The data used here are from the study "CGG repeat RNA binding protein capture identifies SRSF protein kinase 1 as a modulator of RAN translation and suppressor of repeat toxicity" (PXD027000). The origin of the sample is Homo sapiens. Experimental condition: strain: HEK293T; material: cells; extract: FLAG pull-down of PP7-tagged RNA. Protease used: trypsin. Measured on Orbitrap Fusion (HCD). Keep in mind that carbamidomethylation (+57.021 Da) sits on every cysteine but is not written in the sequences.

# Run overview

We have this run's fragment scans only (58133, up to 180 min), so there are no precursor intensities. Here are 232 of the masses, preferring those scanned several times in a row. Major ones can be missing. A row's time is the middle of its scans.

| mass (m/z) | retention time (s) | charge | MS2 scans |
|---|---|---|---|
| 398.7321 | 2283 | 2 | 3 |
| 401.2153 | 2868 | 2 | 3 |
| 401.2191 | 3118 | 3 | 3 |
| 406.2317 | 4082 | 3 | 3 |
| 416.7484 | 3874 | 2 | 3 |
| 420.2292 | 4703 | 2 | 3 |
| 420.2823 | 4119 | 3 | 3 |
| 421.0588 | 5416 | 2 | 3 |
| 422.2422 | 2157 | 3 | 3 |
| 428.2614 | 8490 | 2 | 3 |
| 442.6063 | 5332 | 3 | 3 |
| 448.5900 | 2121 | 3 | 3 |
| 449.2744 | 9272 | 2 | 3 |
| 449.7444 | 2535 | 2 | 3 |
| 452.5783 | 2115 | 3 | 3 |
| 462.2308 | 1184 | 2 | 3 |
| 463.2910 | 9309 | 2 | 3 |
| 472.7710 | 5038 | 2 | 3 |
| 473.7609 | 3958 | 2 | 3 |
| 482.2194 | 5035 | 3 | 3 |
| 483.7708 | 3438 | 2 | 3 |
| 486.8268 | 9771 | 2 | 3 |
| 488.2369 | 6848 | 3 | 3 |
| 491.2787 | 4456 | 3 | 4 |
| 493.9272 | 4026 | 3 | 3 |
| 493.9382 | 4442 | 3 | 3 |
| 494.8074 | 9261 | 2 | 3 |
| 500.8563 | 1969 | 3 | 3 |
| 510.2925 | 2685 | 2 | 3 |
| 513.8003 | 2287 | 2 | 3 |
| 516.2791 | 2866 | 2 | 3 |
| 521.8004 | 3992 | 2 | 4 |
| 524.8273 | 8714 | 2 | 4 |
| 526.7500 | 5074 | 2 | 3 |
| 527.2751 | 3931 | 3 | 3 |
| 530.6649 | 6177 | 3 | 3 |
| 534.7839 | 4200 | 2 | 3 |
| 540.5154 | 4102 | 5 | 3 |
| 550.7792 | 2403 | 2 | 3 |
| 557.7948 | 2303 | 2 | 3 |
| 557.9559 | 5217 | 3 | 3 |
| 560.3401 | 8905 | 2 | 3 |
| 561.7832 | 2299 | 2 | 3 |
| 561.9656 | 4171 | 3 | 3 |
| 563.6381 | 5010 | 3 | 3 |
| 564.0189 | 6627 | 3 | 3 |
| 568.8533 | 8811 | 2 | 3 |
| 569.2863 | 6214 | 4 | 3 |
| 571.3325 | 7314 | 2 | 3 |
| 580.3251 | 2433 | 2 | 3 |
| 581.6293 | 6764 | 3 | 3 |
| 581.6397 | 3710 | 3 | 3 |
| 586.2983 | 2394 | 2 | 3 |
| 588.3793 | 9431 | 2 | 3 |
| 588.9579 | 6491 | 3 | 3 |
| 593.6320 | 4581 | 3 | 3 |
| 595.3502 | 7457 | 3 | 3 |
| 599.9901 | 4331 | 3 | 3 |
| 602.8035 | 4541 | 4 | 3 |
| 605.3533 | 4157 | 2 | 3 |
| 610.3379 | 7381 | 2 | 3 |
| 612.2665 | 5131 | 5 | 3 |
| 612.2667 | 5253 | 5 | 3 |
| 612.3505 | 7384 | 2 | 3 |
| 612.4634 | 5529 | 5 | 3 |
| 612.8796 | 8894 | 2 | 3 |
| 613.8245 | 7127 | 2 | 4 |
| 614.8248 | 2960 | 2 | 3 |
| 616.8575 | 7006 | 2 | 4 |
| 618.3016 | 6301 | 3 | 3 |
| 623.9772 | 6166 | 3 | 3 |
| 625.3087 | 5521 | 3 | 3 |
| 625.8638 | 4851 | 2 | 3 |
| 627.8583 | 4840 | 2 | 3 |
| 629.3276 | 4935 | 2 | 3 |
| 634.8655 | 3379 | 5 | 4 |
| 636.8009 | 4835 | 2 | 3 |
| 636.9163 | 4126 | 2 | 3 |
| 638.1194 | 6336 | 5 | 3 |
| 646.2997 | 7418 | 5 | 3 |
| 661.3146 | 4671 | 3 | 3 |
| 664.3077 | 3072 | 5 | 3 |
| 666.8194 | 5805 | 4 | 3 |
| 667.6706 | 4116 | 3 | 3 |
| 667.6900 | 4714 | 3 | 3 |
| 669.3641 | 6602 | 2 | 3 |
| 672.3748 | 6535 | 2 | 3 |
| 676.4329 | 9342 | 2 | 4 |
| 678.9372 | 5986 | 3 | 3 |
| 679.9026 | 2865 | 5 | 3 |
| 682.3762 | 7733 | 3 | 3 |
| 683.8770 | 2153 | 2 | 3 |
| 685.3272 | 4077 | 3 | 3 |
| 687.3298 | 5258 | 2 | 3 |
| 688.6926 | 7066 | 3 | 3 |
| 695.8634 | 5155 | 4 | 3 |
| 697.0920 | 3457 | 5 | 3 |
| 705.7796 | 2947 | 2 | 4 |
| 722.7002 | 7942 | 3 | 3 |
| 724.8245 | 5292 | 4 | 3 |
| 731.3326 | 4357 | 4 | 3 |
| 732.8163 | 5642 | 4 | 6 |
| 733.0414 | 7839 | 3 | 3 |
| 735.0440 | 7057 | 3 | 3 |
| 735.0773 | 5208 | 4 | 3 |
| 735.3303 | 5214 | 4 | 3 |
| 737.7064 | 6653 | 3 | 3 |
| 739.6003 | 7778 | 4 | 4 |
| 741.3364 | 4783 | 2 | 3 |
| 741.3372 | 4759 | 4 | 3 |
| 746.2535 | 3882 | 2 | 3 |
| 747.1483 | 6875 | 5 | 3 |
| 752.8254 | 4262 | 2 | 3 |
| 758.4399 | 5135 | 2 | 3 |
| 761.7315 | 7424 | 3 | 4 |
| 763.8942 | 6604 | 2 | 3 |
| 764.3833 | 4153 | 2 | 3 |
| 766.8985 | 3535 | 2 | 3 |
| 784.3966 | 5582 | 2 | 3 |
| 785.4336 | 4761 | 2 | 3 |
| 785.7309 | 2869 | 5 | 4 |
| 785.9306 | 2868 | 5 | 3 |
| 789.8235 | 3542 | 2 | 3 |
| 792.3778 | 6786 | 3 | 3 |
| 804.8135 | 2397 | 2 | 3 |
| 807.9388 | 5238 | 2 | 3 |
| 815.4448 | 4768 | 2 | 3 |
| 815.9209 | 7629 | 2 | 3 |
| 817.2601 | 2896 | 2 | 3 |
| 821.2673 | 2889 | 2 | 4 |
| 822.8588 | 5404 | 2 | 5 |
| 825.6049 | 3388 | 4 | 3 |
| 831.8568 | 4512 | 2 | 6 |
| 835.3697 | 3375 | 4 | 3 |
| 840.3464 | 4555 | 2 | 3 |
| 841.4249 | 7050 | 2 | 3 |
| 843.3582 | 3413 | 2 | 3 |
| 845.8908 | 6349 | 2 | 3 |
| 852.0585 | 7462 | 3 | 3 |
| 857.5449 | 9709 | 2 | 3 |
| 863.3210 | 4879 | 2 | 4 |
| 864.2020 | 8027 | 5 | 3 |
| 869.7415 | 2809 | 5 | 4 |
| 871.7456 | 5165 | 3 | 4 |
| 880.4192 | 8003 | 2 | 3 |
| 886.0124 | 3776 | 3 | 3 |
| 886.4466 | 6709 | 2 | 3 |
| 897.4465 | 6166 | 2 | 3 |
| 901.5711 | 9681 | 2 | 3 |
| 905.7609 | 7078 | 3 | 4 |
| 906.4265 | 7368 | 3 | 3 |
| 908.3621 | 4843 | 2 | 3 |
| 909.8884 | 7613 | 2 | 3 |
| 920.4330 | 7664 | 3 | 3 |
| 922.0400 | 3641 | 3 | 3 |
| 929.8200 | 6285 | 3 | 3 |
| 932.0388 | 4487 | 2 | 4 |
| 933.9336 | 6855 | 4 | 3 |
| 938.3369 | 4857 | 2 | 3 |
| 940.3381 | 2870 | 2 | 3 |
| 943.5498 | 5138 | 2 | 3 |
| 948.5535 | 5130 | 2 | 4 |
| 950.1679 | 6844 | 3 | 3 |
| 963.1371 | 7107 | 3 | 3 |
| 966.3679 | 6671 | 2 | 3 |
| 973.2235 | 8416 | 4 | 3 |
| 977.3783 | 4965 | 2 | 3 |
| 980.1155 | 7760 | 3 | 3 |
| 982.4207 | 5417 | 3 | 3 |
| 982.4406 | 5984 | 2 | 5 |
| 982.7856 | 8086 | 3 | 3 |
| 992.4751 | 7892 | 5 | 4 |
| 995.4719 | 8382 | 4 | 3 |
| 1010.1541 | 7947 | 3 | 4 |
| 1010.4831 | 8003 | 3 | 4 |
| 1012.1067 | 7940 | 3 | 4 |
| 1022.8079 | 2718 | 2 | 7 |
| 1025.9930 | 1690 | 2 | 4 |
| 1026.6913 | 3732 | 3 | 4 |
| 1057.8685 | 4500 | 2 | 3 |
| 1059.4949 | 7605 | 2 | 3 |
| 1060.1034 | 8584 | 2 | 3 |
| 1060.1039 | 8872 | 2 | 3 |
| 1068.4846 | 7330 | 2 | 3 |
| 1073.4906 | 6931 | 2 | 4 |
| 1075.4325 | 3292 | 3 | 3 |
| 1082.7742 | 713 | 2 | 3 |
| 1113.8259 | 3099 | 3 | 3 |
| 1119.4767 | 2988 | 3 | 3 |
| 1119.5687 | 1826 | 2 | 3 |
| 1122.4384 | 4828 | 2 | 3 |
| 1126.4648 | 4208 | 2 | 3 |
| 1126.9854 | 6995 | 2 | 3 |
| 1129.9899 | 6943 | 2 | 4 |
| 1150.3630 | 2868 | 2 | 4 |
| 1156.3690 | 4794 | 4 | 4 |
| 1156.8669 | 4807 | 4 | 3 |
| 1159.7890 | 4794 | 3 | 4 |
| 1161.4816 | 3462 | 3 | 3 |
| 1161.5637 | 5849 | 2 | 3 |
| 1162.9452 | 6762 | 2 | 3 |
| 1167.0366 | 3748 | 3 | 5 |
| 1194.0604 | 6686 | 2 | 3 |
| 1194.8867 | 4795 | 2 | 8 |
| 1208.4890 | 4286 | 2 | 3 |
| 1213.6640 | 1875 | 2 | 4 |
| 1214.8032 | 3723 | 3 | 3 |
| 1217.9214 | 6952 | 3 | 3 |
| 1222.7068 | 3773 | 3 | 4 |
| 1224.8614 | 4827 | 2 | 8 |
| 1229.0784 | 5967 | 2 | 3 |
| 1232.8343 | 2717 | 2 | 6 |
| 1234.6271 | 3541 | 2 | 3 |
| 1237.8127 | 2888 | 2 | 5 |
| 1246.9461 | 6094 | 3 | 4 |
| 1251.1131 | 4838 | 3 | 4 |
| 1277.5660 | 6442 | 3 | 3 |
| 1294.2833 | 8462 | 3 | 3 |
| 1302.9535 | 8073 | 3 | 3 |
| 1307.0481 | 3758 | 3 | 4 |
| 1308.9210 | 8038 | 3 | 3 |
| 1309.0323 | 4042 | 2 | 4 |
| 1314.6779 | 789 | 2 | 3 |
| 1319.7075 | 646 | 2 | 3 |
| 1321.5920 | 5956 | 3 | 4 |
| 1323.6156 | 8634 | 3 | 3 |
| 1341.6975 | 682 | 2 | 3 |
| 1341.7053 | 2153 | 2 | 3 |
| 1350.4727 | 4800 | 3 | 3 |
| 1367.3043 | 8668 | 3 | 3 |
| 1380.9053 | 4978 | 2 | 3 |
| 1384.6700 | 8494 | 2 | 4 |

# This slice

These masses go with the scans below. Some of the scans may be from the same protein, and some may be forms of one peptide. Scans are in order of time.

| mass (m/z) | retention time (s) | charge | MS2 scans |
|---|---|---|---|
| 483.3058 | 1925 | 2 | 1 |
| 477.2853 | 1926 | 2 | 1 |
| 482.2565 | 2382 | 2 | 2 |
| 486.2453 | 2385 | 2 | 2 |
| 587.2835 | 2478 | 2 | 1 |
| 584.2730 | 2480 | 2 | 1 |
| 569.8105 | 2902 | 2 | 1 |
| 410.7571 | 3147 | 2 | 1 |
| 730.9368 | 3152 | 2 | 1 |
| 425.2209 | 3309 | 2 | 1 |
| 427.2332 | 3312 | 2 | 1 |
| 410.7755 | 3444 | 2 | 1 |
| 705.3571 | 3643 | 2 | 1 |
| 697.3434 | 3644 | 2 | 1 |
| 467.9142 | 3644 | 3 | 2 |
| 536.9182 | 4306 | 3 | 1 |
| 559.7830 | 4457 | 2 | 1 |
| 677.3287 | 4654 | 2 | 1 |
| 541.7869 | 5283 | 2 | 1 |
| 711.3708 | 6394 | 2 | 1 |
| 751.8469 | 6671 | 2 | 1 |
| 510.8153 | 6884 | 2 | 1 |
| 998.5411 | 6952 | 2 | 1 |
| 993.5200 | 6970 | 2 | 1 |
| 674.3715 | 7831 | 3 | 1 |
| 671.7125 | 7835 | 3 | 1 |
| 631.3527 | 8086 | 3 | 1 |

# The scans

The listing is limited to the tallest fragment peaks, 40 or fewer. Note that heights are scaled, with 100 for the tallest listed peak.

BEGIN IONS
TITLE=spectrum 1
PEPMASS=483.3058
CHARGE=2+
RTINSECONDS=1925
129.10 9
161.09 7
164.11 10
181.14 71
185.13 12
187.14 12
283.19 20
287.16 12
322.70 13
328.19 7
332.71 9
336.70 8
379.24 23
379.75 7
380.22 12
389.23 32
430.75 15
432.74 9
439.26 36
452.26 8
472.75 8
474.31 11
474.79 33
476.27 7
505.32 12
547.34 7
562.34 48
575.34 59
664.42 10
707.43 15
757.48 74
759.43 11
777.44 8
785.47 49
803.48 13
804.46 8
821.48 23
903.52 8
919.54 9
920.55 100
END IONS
Peak labels:
181.14: y1
803.48: y8
575.34: b6
336.70: b7^2
785.47: b8
164.11: y1-NH3
328.19: b7-NH3^2
547.34: a6
757.48: a8
474.79: precursor-NH3^2
Best hit: R(+6.02)QGGLGPIR(+6.02) (prob. 0.98)
From: Peroxiredoxin-4 (PRDX4, Q13162)

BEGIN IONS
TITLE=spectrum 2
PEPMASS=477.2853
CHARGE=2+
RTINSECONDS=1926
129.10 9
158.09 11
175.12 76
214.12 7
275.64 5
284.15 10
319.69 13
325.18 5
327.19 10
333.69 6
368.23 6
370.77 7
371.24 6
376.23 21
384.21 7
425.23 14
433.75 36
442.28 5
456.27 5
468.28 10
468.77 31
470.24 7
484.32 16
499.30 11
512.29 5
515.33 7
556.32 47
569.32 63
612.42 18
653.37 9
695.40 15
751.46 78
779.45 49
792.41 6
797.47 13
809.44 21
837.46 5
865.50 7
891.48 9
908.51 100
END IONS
Peak labels:
175.12: y1
442.28: y4
797.47: y8
512.29: b5
569.32: b6
333.69: b7^2
779.45: b8
158.09: y1-NH3
368.23: y3-NH3
325.18: b7-NH3^2
751.46: a8
468.28: precursor-H2O^2
468.77: precursor-NH3^2
Best hit: RQGGLGPIR (prob. 0.95)
From: Peroxiredoxin-4 (PRDX4, Q13162)

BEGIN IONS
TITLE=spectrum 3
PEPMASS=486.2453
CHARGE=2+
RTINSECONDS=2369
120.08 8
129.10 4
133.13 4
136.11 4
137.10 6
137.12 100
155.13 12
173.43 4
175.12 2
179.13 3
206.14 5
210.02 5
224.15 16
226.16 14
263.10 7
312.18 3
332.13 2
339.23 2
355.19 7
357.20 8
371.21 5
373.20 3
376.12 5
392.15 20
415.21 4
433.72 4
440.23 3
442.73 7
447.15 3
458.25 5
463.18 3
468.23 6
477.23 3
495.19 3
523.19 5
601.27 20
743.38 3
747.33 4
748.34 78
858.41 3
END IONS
Peak labels:
155.13: y1
226.16: y2
357.20: y3
601.27: y5
748.34: y6
442.73: y7^2
224.15: b2
371.21: b3
137.12: y1-H2O
206.14: b2-H2O
376.12: internal EDM
392.15: internal FED
447.15: internal EDMA
523.19: internal FEDM
120.08: immonium F
Best hit: SK(+8.01)FEDMAK(+8.01) (prob. 0.99)
From: High mobility group protein B2 (HMGB2, P26583)

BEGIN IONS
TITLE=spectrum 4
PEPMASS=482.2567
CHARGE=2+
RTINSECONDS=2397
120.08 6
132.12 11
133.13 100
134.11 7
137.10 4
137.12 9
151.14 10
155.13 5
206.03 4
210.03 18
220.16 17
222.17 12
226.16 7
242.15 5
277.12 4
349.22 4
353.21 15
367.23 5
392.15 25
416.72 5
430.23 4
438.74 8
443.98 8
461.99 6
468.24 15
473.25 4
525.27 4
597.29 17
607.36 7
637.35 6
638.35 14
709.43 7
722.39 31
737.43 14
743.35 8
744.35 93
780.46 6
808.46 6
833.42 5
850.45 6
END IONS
Peak labels:
151.14: y1
222.17: y2
353.21: y3
468.24: y4
597.29: y5
744.35: y6
438.74: y7^2
220.16: b2
367.23: b3
133.13: y1-H2O
134.11: y1-NH3
430.23: y7-NH3^2
473.25: precursor-H2O^2
392.15: internal FED
120.08: immonium F
Best hit: SK(+4.03)FEDMAK(+4.03) (prob. 0.99)
From: High mobility group protein B2 (HMGB2, P26583)

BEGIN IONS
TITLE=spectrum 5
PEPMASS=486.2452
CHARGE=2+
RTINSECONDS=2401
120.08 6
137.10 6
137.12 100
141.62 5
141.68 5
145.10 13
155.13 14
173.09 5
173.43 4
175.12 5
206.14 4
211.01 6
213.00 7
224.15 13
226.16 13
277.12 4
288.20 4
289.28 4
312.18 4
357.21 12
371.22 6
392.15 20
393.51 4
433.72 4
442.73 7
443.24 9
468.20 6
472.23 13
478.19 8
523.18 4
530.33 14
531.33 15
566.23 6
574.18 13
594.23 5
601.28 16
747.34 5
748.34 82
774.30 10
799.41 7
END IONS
Same precursor as scan 3. Shared peaks include scan 3's b2, b3, y1, y2, y3, y5, y6 and y7^2.
Peak labels:
155.13: y1
226.16: y2
357.21: y3
472.23: y4
601.28: y5
748.34: y6
442.73: y7^2
224.15: b2
371.22: b3
137.12: y1-H2O
206.14: b2-H2O
392.15: internal FED
523.18: internal FEDM
120.08: immonium F
Best hit: SK(+8.01)FEDMAK(+8.01) (prob. 0.99)
From: High mobility group protein B2 (HMGB2, P26583)

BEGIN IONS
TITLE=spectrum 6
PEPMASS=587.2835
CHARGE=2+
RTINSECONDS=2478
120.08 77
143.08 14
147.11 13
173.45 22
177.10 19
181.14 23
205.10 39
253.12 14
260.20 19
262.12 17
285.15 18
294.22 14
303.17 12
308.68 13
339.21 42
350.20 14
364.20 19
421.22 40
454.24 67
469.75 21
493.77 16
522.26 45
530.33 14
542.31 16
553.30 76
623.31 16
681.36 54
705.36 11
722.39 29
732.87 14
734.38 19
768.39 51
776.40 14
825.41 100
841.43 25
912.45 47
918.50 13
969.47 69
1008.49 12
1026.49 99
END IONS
Peak labels:
181.14: y1
339.21: y3
454.24: y4
553.30: y5
681.36: y6
768.39: y7
825.41: y8
912.45: y9
969.47: y10
1026.49: y11
205.10: b2
262.12: b3
1008.49: y11-H2O
177.10: a2
120.08: immonium F
Best hit: FGGSGSQVDSAR(+6.02) (prob. 0.99)
From: 26S proteasome non-ATPase regulatory subunit 2 (PSMD2, Q13200)

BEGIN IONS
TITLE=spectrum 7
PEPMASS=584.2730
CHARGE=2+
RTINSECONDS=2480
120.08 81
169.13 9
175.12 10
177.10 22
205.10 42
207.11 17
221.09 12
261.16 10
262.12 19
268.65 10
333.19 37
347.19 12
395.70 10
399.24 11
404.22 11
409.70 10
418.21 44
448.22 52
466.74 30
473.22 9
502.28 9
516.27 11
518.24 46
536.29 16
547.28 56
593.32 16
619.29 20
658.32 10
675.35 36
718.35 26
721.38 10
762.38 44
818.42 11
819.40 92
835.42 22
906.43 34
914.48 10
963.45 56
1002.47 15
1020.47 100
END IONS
Against scan 6, the neutral mass is about 6.02 Da lighter. Recurring here: that scan's b2 and b3. Moved by the same mass: scan 6's y1 to 175.12, y3 to 333.19, y4 to 448.22, y5 to 547.28, y6 to 675.35.
Peak labels:
175.12: y1
333.19: y3
448.22: y4
547.28: y5
675.35: y6
762.38: y7
819.40: y8
906.43: y9
963.45: y10
1020.47: y11
205.10: b2
262.12: b3
658.32: y6-NH3
473.22: y10-H2O^2
1002.47: y11-H2O
177.10: a2
120.08: immonium F
Best hit: FGGSGSQVDSAR (prob. 0.99)
From: 26S proteasome non-ATPase regulatory subunit 2 (PSMD2, Q13200)

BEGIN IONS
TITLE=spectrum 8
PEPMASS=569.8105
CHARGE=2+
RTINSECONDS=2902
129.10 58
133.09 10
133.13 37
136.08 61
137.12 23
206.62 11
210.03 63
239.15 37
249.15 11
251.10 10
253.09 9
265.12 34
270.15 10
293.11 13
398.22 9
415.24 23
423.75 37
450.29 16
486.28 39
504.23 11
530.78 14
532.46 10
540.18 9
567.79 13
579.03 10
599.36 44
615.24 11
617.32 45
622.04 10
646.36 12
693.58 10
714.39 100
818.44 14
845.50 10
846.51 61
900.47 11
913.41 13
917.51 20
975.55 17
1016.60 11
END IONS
Peak labels:
415.24: y3
486.28: y4
599.36: y5
714.39: y6
846.51: y7
975.55: y8
293.11: b2
398.22: b7^2
265.12: a2
136.08: immonium Y
Best hit: YEK(+4.03)DIAAYR(+6.02) (prob. 0.99)
From: High mobility group protein B2 (HMGB2, P26583) (or a close relative)

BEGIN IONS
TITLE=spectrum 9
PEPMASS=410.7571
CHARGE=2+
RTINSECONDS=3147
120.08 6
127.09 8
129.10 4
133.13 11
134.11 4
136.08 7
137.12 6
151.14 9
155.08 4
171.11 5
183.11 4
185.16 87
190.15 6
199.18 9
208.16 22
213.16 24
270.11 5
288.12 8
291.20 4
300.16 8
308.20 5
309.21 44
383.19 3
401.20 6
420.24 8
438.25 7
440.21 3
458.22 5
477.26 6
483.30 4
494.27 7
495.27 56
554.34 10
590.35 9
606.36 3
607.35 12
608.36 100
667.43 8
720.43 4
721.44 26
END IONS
Peak labels:
151.14: y1
208.16: y2
309.21: y3
438.25: y4
495.27: y5
608.36: y6
721.44: y7
213.16: b2
133.13: y1-H2O
134.11: y1-NH3
190.15: y2-H2O
291.20: y3-H2O
420.24: y4-H2O
477.26: y5-H2O
590.35: y6-H2O
185.16: a2
171.11: internal LG
270.11: internal GET-H2O
288.12: internal GET
300.16: internal LGE
401.20: internal LGET
Best hit: VLLGETGK(+4.03) (prob. 0.99)
From: Small ribosomal subunit protein uS17 (RPS11, P62280)

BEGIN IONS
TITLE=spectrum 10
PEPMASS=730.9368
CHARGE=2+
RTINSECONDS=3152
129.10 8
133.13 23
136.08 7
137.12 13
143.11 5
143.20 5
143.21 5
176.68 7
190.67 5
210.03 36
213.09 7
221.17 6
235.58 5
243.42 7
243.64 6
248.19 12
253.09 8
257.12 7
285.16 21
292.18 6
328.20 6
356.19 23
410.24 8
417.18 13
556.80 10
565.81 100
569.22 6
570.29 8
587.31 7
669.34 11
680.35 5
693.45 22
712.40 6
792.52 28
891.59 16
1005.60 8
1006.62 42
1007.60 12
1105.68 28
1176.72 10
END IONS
Peak labels:
248.19: y2
693.45: y7
792.52: y8
891.59: y9
1006.62: y10
1105.68: y11
1176.72: y12
285.16: b3
356.19: b4
570.29: b6
133.13: y1-H2O
129.10: a2
328.20: a4
257.12: internal GQA
Best hit: VGQAVDVVGQAGK(+4.03)PK(+4.03) (prob. 0.99)
From: 26S proteasome non-ATPase regulatory subunit 2 (PSMD2, Q13200)

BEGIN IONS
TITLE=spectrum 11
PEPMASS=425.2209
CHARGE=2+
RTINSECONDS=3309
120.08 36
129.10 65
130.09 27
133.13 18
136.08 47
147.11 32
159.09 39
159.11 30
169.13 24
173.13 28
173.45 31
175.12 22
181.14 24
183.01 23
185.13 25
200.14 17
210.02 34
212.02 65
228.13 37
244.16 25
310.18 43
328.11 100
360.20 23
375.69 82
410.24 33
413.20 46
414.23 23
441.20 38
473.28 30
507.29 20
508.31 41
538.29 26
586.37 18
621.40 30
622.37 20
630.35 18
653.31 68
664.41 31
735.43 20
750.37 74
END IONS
Peak labels:
147.11: y1
310.18: y2
538.29: y4
653.31: y5
750.37: y6
375.69: y6^2
129.10: y1-H2O
130.09: y1-NH3
169.13: a2
328.11: internal PDD
441.20: internal PDDI
136.08: immonium Y
Best hit: VPDDIYK (prob. 0.99)
From: 26S proteasome non-ATPase regulatory subunit 2 (PSMD2, Q13200)

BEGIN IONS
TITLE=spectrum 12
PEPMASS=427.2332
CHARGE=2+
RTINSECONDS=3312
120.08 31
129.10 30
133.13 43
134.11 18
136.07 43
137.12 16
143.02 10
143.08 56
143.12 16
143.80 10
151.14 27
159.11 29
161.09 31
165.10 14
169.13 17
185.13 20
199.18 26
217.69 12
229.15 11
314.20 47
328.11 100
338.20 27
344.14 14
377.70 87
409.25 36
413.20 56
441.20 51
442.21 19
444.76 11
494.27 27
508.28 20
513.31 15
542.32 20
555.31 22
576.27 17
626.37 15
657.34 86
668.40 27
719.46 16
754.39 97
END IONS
Against scan 11, the neutral mass is about 4.02 Da heavier. Moved by the same mass: that scan's y1 to 151.14, y2 to 314.20, y4 to 542.32, y5 to 657.34, y6 to 754.39.
Peak labels:
151.14: y1
314.20: y2
542.32: y4
657.34: y5
754.39: y6
377.70: y6^2
133.13: y1-H2O
134.11: y1-NH3
169.13: a2
328.11: internal PDD
344.14: internal DDI
441.20: internal PDDI
136.07: immonium Y
Best hit: VPDDIYK(+4.03) (prob. 0.99)
From: 26S proteasome non-ATPase regulatory subunit 2 (PSMD2, Q13200)

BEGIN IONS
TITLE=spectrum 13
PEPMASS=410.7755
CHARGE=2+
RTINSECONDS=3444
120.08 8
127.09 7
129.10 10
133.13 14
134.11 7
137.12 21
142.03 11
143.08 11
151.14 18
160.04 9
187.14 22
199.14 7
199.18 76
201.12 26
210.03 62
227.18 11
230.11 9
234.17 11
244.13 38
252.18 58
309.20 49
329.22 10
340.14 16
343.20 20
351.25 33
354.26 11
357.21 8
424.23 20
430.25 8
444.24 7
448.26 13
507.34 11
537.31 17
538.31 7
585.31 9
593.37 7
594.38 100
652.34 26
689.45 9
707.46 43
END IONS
Peak labels:
151.14: y1
252.18: y2
351.25: y3
507.34: y5
594.38: y6
707.46: y7
227.18: b2
133.13: y1-H2O
134.11: y1-NH3
234.17: y2-H2O
689.45: y7-H2O
199.18: a2
199.14: internal VV
201.12: internal LS
244.13: internal SGV
343.20: internal SGVV
357.21: internal LSGV
Best hit: ILSGVVTK(+4.03) (prob. 0.99)
From: Small ribosomal subunit protein uS17 (RPS11, P62280)

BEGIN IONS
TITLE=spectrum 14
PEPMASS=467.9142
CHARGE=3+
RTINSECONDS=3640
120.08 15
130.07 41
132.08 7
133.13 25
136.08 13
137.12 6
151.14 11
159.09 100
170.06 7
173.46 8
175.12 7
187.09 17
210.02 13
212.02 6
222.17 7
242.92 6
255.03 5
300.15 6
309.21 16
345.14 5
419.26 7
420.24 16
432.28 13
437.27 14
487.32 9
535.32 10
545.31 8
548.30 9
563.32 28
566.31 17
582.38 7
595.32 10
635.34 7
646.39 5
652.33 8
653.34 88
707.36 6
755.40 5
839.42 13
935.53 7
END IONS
Peak labels:
151.14: y1
222.17: y2
309.21: y3
437.27: y4
566.31: y5
653.34: y6
839.42: y7
432.28: b4
563.32: b5
133.13: y1-H2O
419.26: y4-H2O
420.24: y4-NH3
548.30: y5-H2O
635.34: y6-H2O
545.31: b5-H2O
535.32: a5
300.15: internal LGE
345.14: internal SEQ
159.09: immonium W
Best hit: K(+4.03)LGEMWSEQSAK(+4.03) (prob. 0.99)
From: High mobility group protein B2 (HMGB2, P26583)

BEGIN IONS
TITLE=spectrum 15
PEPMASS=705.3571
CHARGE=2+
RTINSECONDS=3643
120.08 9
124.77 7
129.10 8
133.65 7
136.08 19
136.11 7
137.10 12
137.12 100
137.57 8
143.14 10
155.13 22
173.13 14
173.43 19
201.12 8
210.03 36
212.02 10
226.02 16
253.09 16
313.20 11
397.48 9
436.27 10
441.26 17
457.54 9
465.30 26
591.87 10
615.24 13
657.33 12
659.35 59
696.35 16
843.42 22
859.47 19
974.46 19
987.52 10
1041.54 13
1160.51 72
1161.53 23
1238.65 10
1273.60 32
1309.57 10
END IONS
Peak labels:
155.13: y1
313.20: y3
441.26: y4
657.33: y6
843.42: y7
974.46: y8
1160.51: y10
1273.60: y11
436.27: b4
137.12: y1-H2O
696.35: precursor-H2O^2
Best hit: K(+8.01)LGEMWSEQSAK(+8.01) (prob. 0.99)
From: High mobility group protein B2 (HMGB2, P26583)

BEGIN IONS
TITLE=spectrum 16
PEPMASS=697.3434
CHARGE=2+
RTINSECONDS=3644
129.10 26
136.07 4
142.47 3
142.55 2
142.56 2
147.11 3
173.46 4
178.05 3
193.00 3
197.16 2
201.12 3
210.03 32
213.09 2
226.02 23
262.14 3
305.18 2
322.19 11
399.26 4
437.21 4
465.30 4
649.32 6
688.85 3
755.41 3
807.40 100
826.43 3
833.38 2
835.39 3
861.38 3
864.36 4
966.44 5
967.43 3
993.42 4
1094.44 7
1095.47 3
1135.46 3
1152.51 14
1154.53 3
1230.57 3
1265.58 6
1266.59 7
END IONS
Peak labels:
147.11: y1
305.18: y3
649.32: y6
835.39: y7
966.44: y8
1095.47: y9
1152.51: y10
1265.58: y11
129.10: y1-H2O
201.12: y2-NH3
1135.46: y10-NH3
Best hit: KLGEMWSEQSAK (prob. 0.99)
From: High mobility group protein B2 (HMGB2, P26583)

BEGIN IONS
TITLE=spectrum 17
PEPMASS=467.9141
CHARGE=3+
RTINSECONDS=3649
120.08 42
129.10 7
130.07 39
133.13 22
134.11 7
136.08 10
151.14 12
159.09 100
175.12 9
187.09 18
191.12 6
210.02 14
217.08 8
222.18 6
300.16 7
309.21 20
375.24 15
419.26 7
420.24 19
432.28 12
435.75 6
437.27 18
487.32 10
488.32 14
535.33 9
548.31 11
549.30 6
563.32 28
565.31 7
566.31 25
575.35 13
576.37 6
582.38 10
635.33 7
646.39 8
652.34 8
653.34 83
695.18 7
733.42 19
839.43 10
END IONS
The same precursor as scan 14 and at about the same time. Recurring here: that scan's b4, b5, y1, y2, y3, y4, y5 and y6.
Peak labels:
151.14: y1
222.18: y2
309.21: y3
437.27: y4
566.31: y5
653.34: y6
432.28: b4
563.32: b5
133.13: y1-H2O
134.11: y1-NH3
419.26: y4-H2O
420.24: y4-NH3
635.33: y6-H2O
535.33: a5
217.08: internal SE
300.16: internal LGE
159.09: immonium W
Best hit: K(+4.03)LGEMWSEQSAK(+4.03) (prob. 0.99)
From: High mobility group protein B2 (HMGB2, P26583)

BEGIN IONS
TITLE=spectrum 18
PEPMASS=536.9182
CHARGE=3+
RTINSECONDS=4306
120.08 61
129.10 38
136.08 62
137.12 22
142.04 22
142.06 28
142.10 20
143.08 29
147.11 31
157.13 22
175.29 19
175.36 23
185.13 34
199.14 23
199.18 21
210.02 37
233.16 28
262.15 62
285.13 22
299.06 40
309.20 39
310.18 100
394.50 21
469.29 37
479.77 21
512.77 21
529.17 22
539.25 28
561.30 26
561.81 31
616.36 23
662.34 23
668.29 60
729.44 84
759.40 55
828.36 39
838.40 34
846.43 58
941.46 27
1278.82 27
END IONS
Peak labels:
309.20: y2
539.25: y4
668.29: y5
838.40: y7
285.13: b2
828.36: b7
941.46: b8
120.08: immonium F
136.08: immonium Y
Best hit: FHPEPYGLEDDQR(+6.02) (prob. 0.99)
From: Catenin delta-1 (CTNND1, O60716)

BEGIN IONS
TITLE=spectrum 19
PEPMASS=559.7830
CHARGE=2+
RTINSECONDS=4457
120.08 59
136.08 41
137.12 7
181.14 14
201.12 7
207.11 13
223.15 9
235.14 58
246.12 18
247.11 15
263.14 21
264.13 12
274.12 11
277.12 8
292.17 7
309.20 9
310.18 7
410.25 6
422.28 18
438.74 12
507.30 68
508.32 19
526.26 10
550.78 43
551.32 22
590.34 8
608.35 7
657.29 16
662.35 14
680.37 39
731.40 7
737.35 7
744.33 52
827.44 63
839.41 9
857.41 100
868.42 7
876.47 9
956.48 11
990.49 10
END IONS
Peak labels:
181.14: y1
309.20: y2
422.28: y3
551.32: y4
680.37: y5
827.44: y6
990.49: y7
292.17: y2-NH3
662.35: y5-H2O
274.12: b2-H2O
264.13: a2
550.78: precursor-H2O^2
277.12: internal FE
120.08: immonium F
136.08: immonium Y
Best hit: QYFEEIQR(+6.02) (prob. 0.99)
From: Nuclear receptor coactivator 5 (NCOA5, Q9HCD5)

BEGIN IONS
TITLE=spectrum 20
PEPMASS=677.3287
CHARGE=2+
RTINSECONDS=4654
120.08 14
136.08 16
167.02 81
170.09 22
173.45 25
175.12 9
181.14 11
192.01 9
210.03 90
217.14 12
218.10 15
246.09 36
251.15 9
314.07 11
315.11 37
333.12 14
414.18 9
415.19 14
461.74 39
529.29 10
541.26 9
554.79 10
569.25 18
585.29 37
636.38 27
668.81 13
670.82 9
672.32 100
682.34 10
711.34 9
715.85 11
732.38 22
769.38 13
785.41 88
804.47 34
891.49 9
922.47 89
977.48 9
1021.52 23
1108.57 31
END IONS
Peak labels:
181.14: y1
585.29: y4
672.32: y5
785.41: y6
922.47: y7
461.74: y7^2
1021.52: y8
1108.57: y9
554.79: y9^2
246.09: b2
333.12: b3
569.25: b5
682.34: b6
769.38: b7
315.11: b3-H2O
414.18: b4-H2O
218.10: a2
541.26: a5
668.81: precursor-NH3^2
251.15: internal HL
120.08: immonium F
Best hit: NMSVHLSPCFR(+6.02) (prob. 0.99)
From: Small ribosomal subunit protein uS17 (RPS11, P62280)

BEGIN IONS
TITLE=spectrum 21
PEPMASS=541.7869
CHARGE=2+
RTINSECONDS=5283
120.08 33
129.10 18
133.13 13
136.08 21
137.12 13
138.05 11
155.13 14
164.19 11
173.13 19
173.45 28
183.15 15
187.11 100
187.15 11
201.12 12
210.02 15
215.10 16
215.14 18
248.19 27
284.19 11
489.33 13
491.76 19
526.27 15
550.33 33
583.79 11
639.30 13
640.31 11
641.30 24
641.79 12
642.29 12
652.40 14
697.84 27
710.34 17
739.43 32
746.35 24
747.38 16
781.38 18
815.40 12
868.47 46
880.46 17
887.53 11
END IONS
Peak labels:
248.19: y2
489.33: y4
652.40: y5
739.43: y6
868.47: y7
215.10: b2
133.13: y1-H2O
187.11: a2
136.08: immonium Y
Best hit: DVESYLQPK(+4.03) (prob. 0.99)
From: PIN2/TERF1-interacting telomerase inhibitor 1 (PINX1, Q96BK5)

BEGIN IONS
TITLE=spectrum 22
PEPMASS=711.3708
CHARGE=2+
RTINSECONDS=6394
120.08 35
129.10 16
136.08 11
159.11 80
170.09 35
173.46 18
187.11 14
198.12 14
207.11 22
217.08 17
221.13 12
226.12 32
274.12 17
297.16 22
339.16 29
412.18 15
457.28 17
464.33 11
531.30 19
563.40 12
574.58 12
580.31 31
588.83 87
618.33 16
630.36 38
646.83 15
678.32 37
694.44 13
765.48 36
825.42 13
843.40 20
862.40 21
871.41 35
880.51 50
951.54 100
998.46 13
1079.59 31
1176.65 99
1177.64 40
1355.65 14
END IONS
Peak labels:
464.33: y4
563.40: y5
694.44: y6
765.48: y7
880.51: y8
951.54: y9
1079.59: y10
1176.65: y11
588.83: y11^2
531.30: y10-H2O^2
580.31: y11-NH3^2
198.12: internal PQ-CO
226.12: internal PQ
297.16: internal PQA
Best hit: NMPQADAMVLVAR(+6.02) (prob. 0.99)
From: Nuclear receptor coactivator 5 (NCOA5, Q9HCD5)

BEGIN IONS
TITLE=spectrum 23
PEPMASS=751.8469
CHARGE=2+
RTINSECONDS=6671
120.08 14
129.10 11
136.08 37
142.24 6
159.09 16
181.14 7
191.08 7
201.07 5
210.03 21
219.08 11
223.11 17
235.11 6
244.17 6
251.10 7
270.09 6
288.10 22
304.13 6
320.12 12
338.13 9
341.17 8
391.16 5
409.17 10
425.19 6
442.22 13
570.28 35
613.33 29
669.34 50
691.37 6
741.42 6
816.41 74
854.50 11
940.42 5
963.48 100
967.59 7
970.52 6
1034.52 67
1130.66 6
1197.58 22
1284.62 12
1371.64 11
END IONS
Peak labels:
181.14: y1
341.17: y2
442.22: y3
570.28: y4
669.34: y5
816.41: y6
963.48: y7
1034.52: y8
1197.58: y9
1284.62: y10
1371.64: y11
219.08: b2
425.19: y3-NH3
201.07: b2-H2O
288.10: b3-H2O
191.08: a2
223.11: internal SY-CO
235.11: internal YA
251.10: internal SY
320.12: internal SSY-H2O
338.13: internal SSY
409.17: internal SSYA
120.08: immonium F
136.08: immonium Y
Best hit: MSSYAFFVQTCR(+6.02) (prob. 0.99)
From: High mobility group protein B2 (HMGB2, P26583) (or a close relative)

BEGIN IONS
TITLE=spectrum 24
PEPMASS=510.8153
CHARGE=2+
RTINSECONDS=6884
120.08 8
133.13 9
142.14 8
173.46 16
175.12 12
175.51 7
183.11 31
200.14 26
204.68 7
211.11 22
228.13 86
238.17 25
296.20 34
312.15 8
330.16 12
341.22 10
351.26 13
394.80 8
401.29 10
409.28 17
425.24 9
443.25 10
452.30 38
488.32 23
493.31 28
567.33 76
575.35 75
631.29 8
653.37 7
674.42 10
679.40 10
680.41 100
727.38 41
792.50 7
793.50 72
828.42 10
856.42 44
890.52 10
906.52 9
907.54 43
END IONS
Peak labels:
238.17: y2
351.26: y3
452.30: y4
567.33: y5
680.41: y6
793.50: y7
907.54: y8
228.13: b2
341.22: b3
133.13: y1-H2O
890.52: y8-NH3
211.11: b2-NH3
200.14: a2
312.15: internal LDT-H2O
330.16: internal LDT
443.25: internal ILDT
Best hit: LNILDTLSK(+4.03) (prob. 0.99)
From: 26S proteasome non-ATPase regulatory subunit 2 (PSMD2, Q13200)

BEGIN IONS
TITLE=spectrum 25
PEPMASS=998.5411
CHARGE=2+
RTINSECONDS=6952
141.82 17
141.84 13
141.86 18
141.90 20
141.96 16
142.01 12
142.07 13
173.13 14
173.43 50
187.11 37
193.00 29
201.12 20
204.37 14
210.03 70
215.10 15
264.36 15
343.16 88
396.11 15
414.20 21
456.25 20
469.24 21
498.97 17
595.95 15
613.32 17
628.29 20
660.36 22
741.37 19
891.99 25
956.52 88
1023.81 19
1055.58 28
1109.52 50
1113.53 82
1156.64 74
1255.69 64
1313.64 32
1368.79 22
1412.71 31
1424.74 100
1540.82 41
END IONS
Peak labels:
956.52: y8
1055.58: y9
1156.64: y10
1255.69: y11
1368.79: y12
1540.82: y14
215.10: b2
343.16: b3
456.25: b4
628.29: b6
741.37: b7
187.11: a2
414.20: internal QIGD
Best hit: DVQIGDIVTVGECR(+6.02)PLSK(+4.03) (prob. 0.90)
From: Small ribosomal subunit protein uS17 (RPS11, P62280)

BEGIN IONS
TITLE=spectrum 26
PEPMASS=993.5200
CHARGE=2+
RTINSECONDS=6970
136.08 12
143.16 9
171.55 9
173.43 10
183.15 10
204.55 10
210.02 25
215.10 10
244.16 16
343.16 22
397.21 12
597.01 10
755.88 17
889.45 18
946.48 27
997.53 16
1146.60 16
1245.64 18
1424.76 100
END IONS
Relative to scan 25, this peptide measures about 10.04 Da lighter. The peaks in common include scan 25's b2 and b3. Shifted by that mass: scan 25's y8 to 946.48, y10 to 1146.60, y11 to 1245.64.
Peak labels:
889.45: y7
946.48: y8
1146.60: y10
1245.64: y11
215.10: b2
343.16: b3
Best hit: DVQIGDIVTVGECRPLSK (prob. 0.90)
From: Small ribosomal subunit protein uS17 (RPS11, P62280)

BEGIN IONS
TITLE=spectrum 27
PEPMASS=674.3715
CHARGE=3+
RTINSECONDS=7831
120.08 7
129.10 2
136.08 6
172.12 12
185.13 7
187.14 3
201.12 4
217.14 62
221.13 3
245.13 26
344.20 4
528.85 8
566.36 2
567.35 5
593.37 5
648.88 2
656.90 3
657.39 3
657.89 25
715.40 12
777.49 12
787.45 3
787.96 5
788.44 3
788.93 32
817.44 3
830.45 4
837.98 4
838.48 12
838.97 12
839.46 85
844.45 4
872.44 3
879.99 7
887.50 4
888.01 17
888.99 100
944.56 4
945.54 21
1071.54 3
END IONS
Peak labels:
185.13: y1
567.35: y5
777.49: y7
528.85: y9^2
593.37: y10^2
657.89: y11^2
715.40: y12^2
788.93: y13^2
839.46: y14^2
888.99: y15^2
945.54: y16^2
245.13: b2
344.20: b3
648.88: y11-H2O^2
830.45: y14-H2O^2
879.99: y15-H2O^2
217.14: a2
201.12: internal VT
120.08: immonium F
Best hit: MLVTFDEELR(+10.01)PLPVSVR(+10.01) (prob. 0.99)
From: 26S proteasome non-ATPase regulatory subunit 2 (PSMD2, Q13200)

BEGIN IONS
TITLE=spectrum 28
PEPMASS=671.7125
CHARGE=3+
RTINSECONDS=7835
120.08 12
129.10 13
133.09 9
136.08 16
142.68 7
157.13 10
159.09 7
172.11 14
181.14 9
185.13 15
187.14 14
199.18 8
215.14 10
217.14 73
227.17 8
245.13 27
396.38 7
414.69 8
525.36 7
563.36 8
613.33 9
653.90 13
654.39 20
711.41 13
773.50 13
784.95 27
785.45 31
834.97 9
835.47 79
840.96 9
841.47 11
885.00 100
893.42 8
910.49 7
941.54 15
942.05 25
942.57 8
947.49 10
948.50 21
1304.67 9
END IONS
Relative to scan 27, the neutral mass is about 7.98 Da lighter. Shared peaks include scan 27's b2. Shifted by that mass, divided by the ion's charge: that scan's y11^2 to 653.90, y12^2 to 711.41, y13^2 to 784.95, y14^2 to 835.47, y15^2 to 885.00.
Peak labels:
181.14: y1
563.36: y5
773.50: y7
653.90: y11^2
711.41: y12^2
784.95: y13^2
835.47: y14^2
885.00: y15^2
941.54: y16^2
245.13: b2
217.14: a2
120.08: immonium F
654.39: y11^2 isotope
785.45: y13^2 isotope
942.05: y16^2 isotope
Best hit: MLVTFDEELR(+6.02)PLPVSVR(+6.02) (prob. 0.99)
From: 26S proteasome non-ATPase regulatory subunit 2 (PSMD2, Q13200)

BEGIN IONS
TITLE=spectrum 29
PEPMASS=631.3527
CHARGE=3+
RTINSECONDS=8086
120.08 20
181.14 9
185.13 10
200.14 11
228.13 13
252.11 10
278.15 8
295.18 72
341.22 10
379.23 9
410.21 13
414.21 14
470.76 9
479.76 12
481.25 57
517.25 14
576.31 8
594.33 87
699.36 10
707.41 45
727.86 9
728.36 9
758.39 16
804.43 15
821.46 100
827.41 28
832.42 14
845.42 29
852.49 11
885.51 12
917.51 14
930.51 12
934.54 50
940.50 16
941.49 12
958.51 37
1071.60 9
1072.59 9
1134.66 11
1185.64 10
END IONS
Peak labels:
181.14: y1
295.18: y2
410.21: y3
481.25: y4
594.33: y5
707.41: y6
821.46: y7
934.54: y8
1134.66: y10
252.11: b3
517.25: b6
758.39: b8
845.42: b9
958.51: b10
479.76: b10^2
1071.60: b11
1185.64: b12
278.15: y2-NH3
804.43: y7-NH3
917.51: y8-NH3
827.41: b9-H2O
414.21: b9-H2O^2
940.50: b10-H2O
941.49: b10-NH3
470.76: b10-H2O^2
930.51: a10
185.13: internal AI
200.14: internal IN-CO
228.13: internal IN
341.22: internal LIN
379.23: internal PPAI
Best hit: GGHPPAIQSLINLLADNR(+6.02) (prob. 0.99)
From: Nuclear receptor coactivator 5 (NCOA5, Q9HCD5)

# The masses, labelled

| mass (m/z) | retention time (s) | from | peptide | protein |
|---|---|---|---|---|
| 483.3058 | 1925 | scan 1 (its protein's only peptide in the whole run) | R(+6.02)QGGLGPIR(+6.02) | PRDX4 (rests on one peptide) |
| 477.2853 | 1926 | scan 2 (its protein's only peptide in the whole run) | RQGGLGPIR | PRDX4 (rests on one peptide) |
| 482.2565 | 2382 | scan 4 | SK(+4.03)FEDMAK(+4.03) | HMGB2 |
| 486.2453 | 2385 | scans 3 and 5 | SK(+8.01)FEDMAK(+8.01) | HMGB2 |
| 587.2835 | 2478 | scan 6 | FGGSGSQVDSAR(+6.02) | PSMD2 |
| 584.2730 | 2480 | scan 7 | FGGSGSQVDSAR | PSMD2 |
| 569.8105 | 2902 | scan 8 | YEK(+4.03)DIAAYR(+6.02) | HMGB2 (or a close relative) |
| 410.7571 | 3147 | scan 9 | VLLGETGK(+4.03) | RPS11 |
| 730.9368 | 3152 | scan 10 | VGQAVDVVGQAGK(+4.03)PK(+4.03) | PSMD2 |
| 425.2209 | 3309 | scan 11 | VPDDIYK | PSMD2 |
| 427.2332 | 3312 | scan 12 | VPDDIYK(+4.03) | PSMD2 |
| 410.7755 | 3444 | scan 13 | ILSGVVTK(+4.03) | RPS11 |
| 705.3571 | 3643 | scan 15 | K(+8.01)LGEMWSEQSAK(+8.01) | HMGB2 |
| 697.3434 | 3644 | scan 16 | KLGEMWSEQSAK | HMGB2 |
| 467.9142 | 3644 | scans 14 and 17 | K(+4.03)LGEMWSEQSAK(+4.03) | HMGB2 |
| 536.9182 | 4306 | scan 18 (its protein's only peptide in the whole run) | FHPEPYGLEDDQR(+6.02) | CTNND1 (rests on one peptide) |
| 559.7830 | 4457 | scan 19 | QYFEEIQR(+6.02) | NCOA5 |
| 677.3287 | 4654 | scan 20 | NMSVHLSPCFR(+6.02) | RPS11 |
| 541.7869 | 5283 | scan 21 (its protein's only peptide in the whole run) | DVESYLQPK(+4.03) | PINX1 (rests on one peptide) |
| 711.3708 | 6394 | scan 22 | NMPQADAMVLVAR(+6.02) | NCOA5 |
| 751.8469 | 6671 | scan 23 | MSSYAFFVQTCR(+6.02) | HMGB2 (or a close relative) |
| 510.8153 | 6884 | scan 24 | LNILDTLSK(+4.03) | PSMD2 |
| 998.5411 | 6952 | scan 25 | DVQIGDIVTVGECR(+6.02)PLSK(+4.03) | RPS11 |
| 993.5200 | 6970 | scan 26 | DVQIGDIVTVGECRPLSK | RPS11 |
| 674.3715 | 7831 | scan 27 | MLVTFDEELR(+10.01)PLPVSVR(+10.01) | PSMD2 |
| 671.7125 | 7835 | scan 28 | MLVTFDEELR(+6.02)PLPVSVR(+6.02) | PSMD2 |
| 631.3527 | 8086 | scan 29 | GGHPPAIQSLINLLADNR(+6.02) | NCOA5 |

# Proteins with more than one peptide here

- Scans 3, 4, 5, 8, 14, 15, 16, 17 and 23: 4 peptides of High mobility group protein B2 (HMGB2, P26583). These scans cover residues 13-24, 58-65, 128-139 and 155-163 of its 209 residues. 2 of the peptides could also come from a close relative.
- Scans 6, 7, 10, 11, 12, 24, 27 and 28: 5 peptides of 26S proteasome non-ATPase regulatory subunit 2 (PSMD2, Q13200). These scans cover residues 344-350, 358-369, 704-712 and 829-860 of its 908 residues.
- Scans 9, 13, 20, 25 and 26: 4 peptides of Small ribosomal subunit protein uS17 (RPS11, P62280). These scans cover residues 23-30, 72-79 and 108-136 of its 158 residues.
- Scans 19, 22 and 29: 3 peptides of Nuclear receptor coactivator 5 (NCOA5, Q9HCD5). These scans cover residues 183-190, 280-292 and 336-353 of its 579 residues.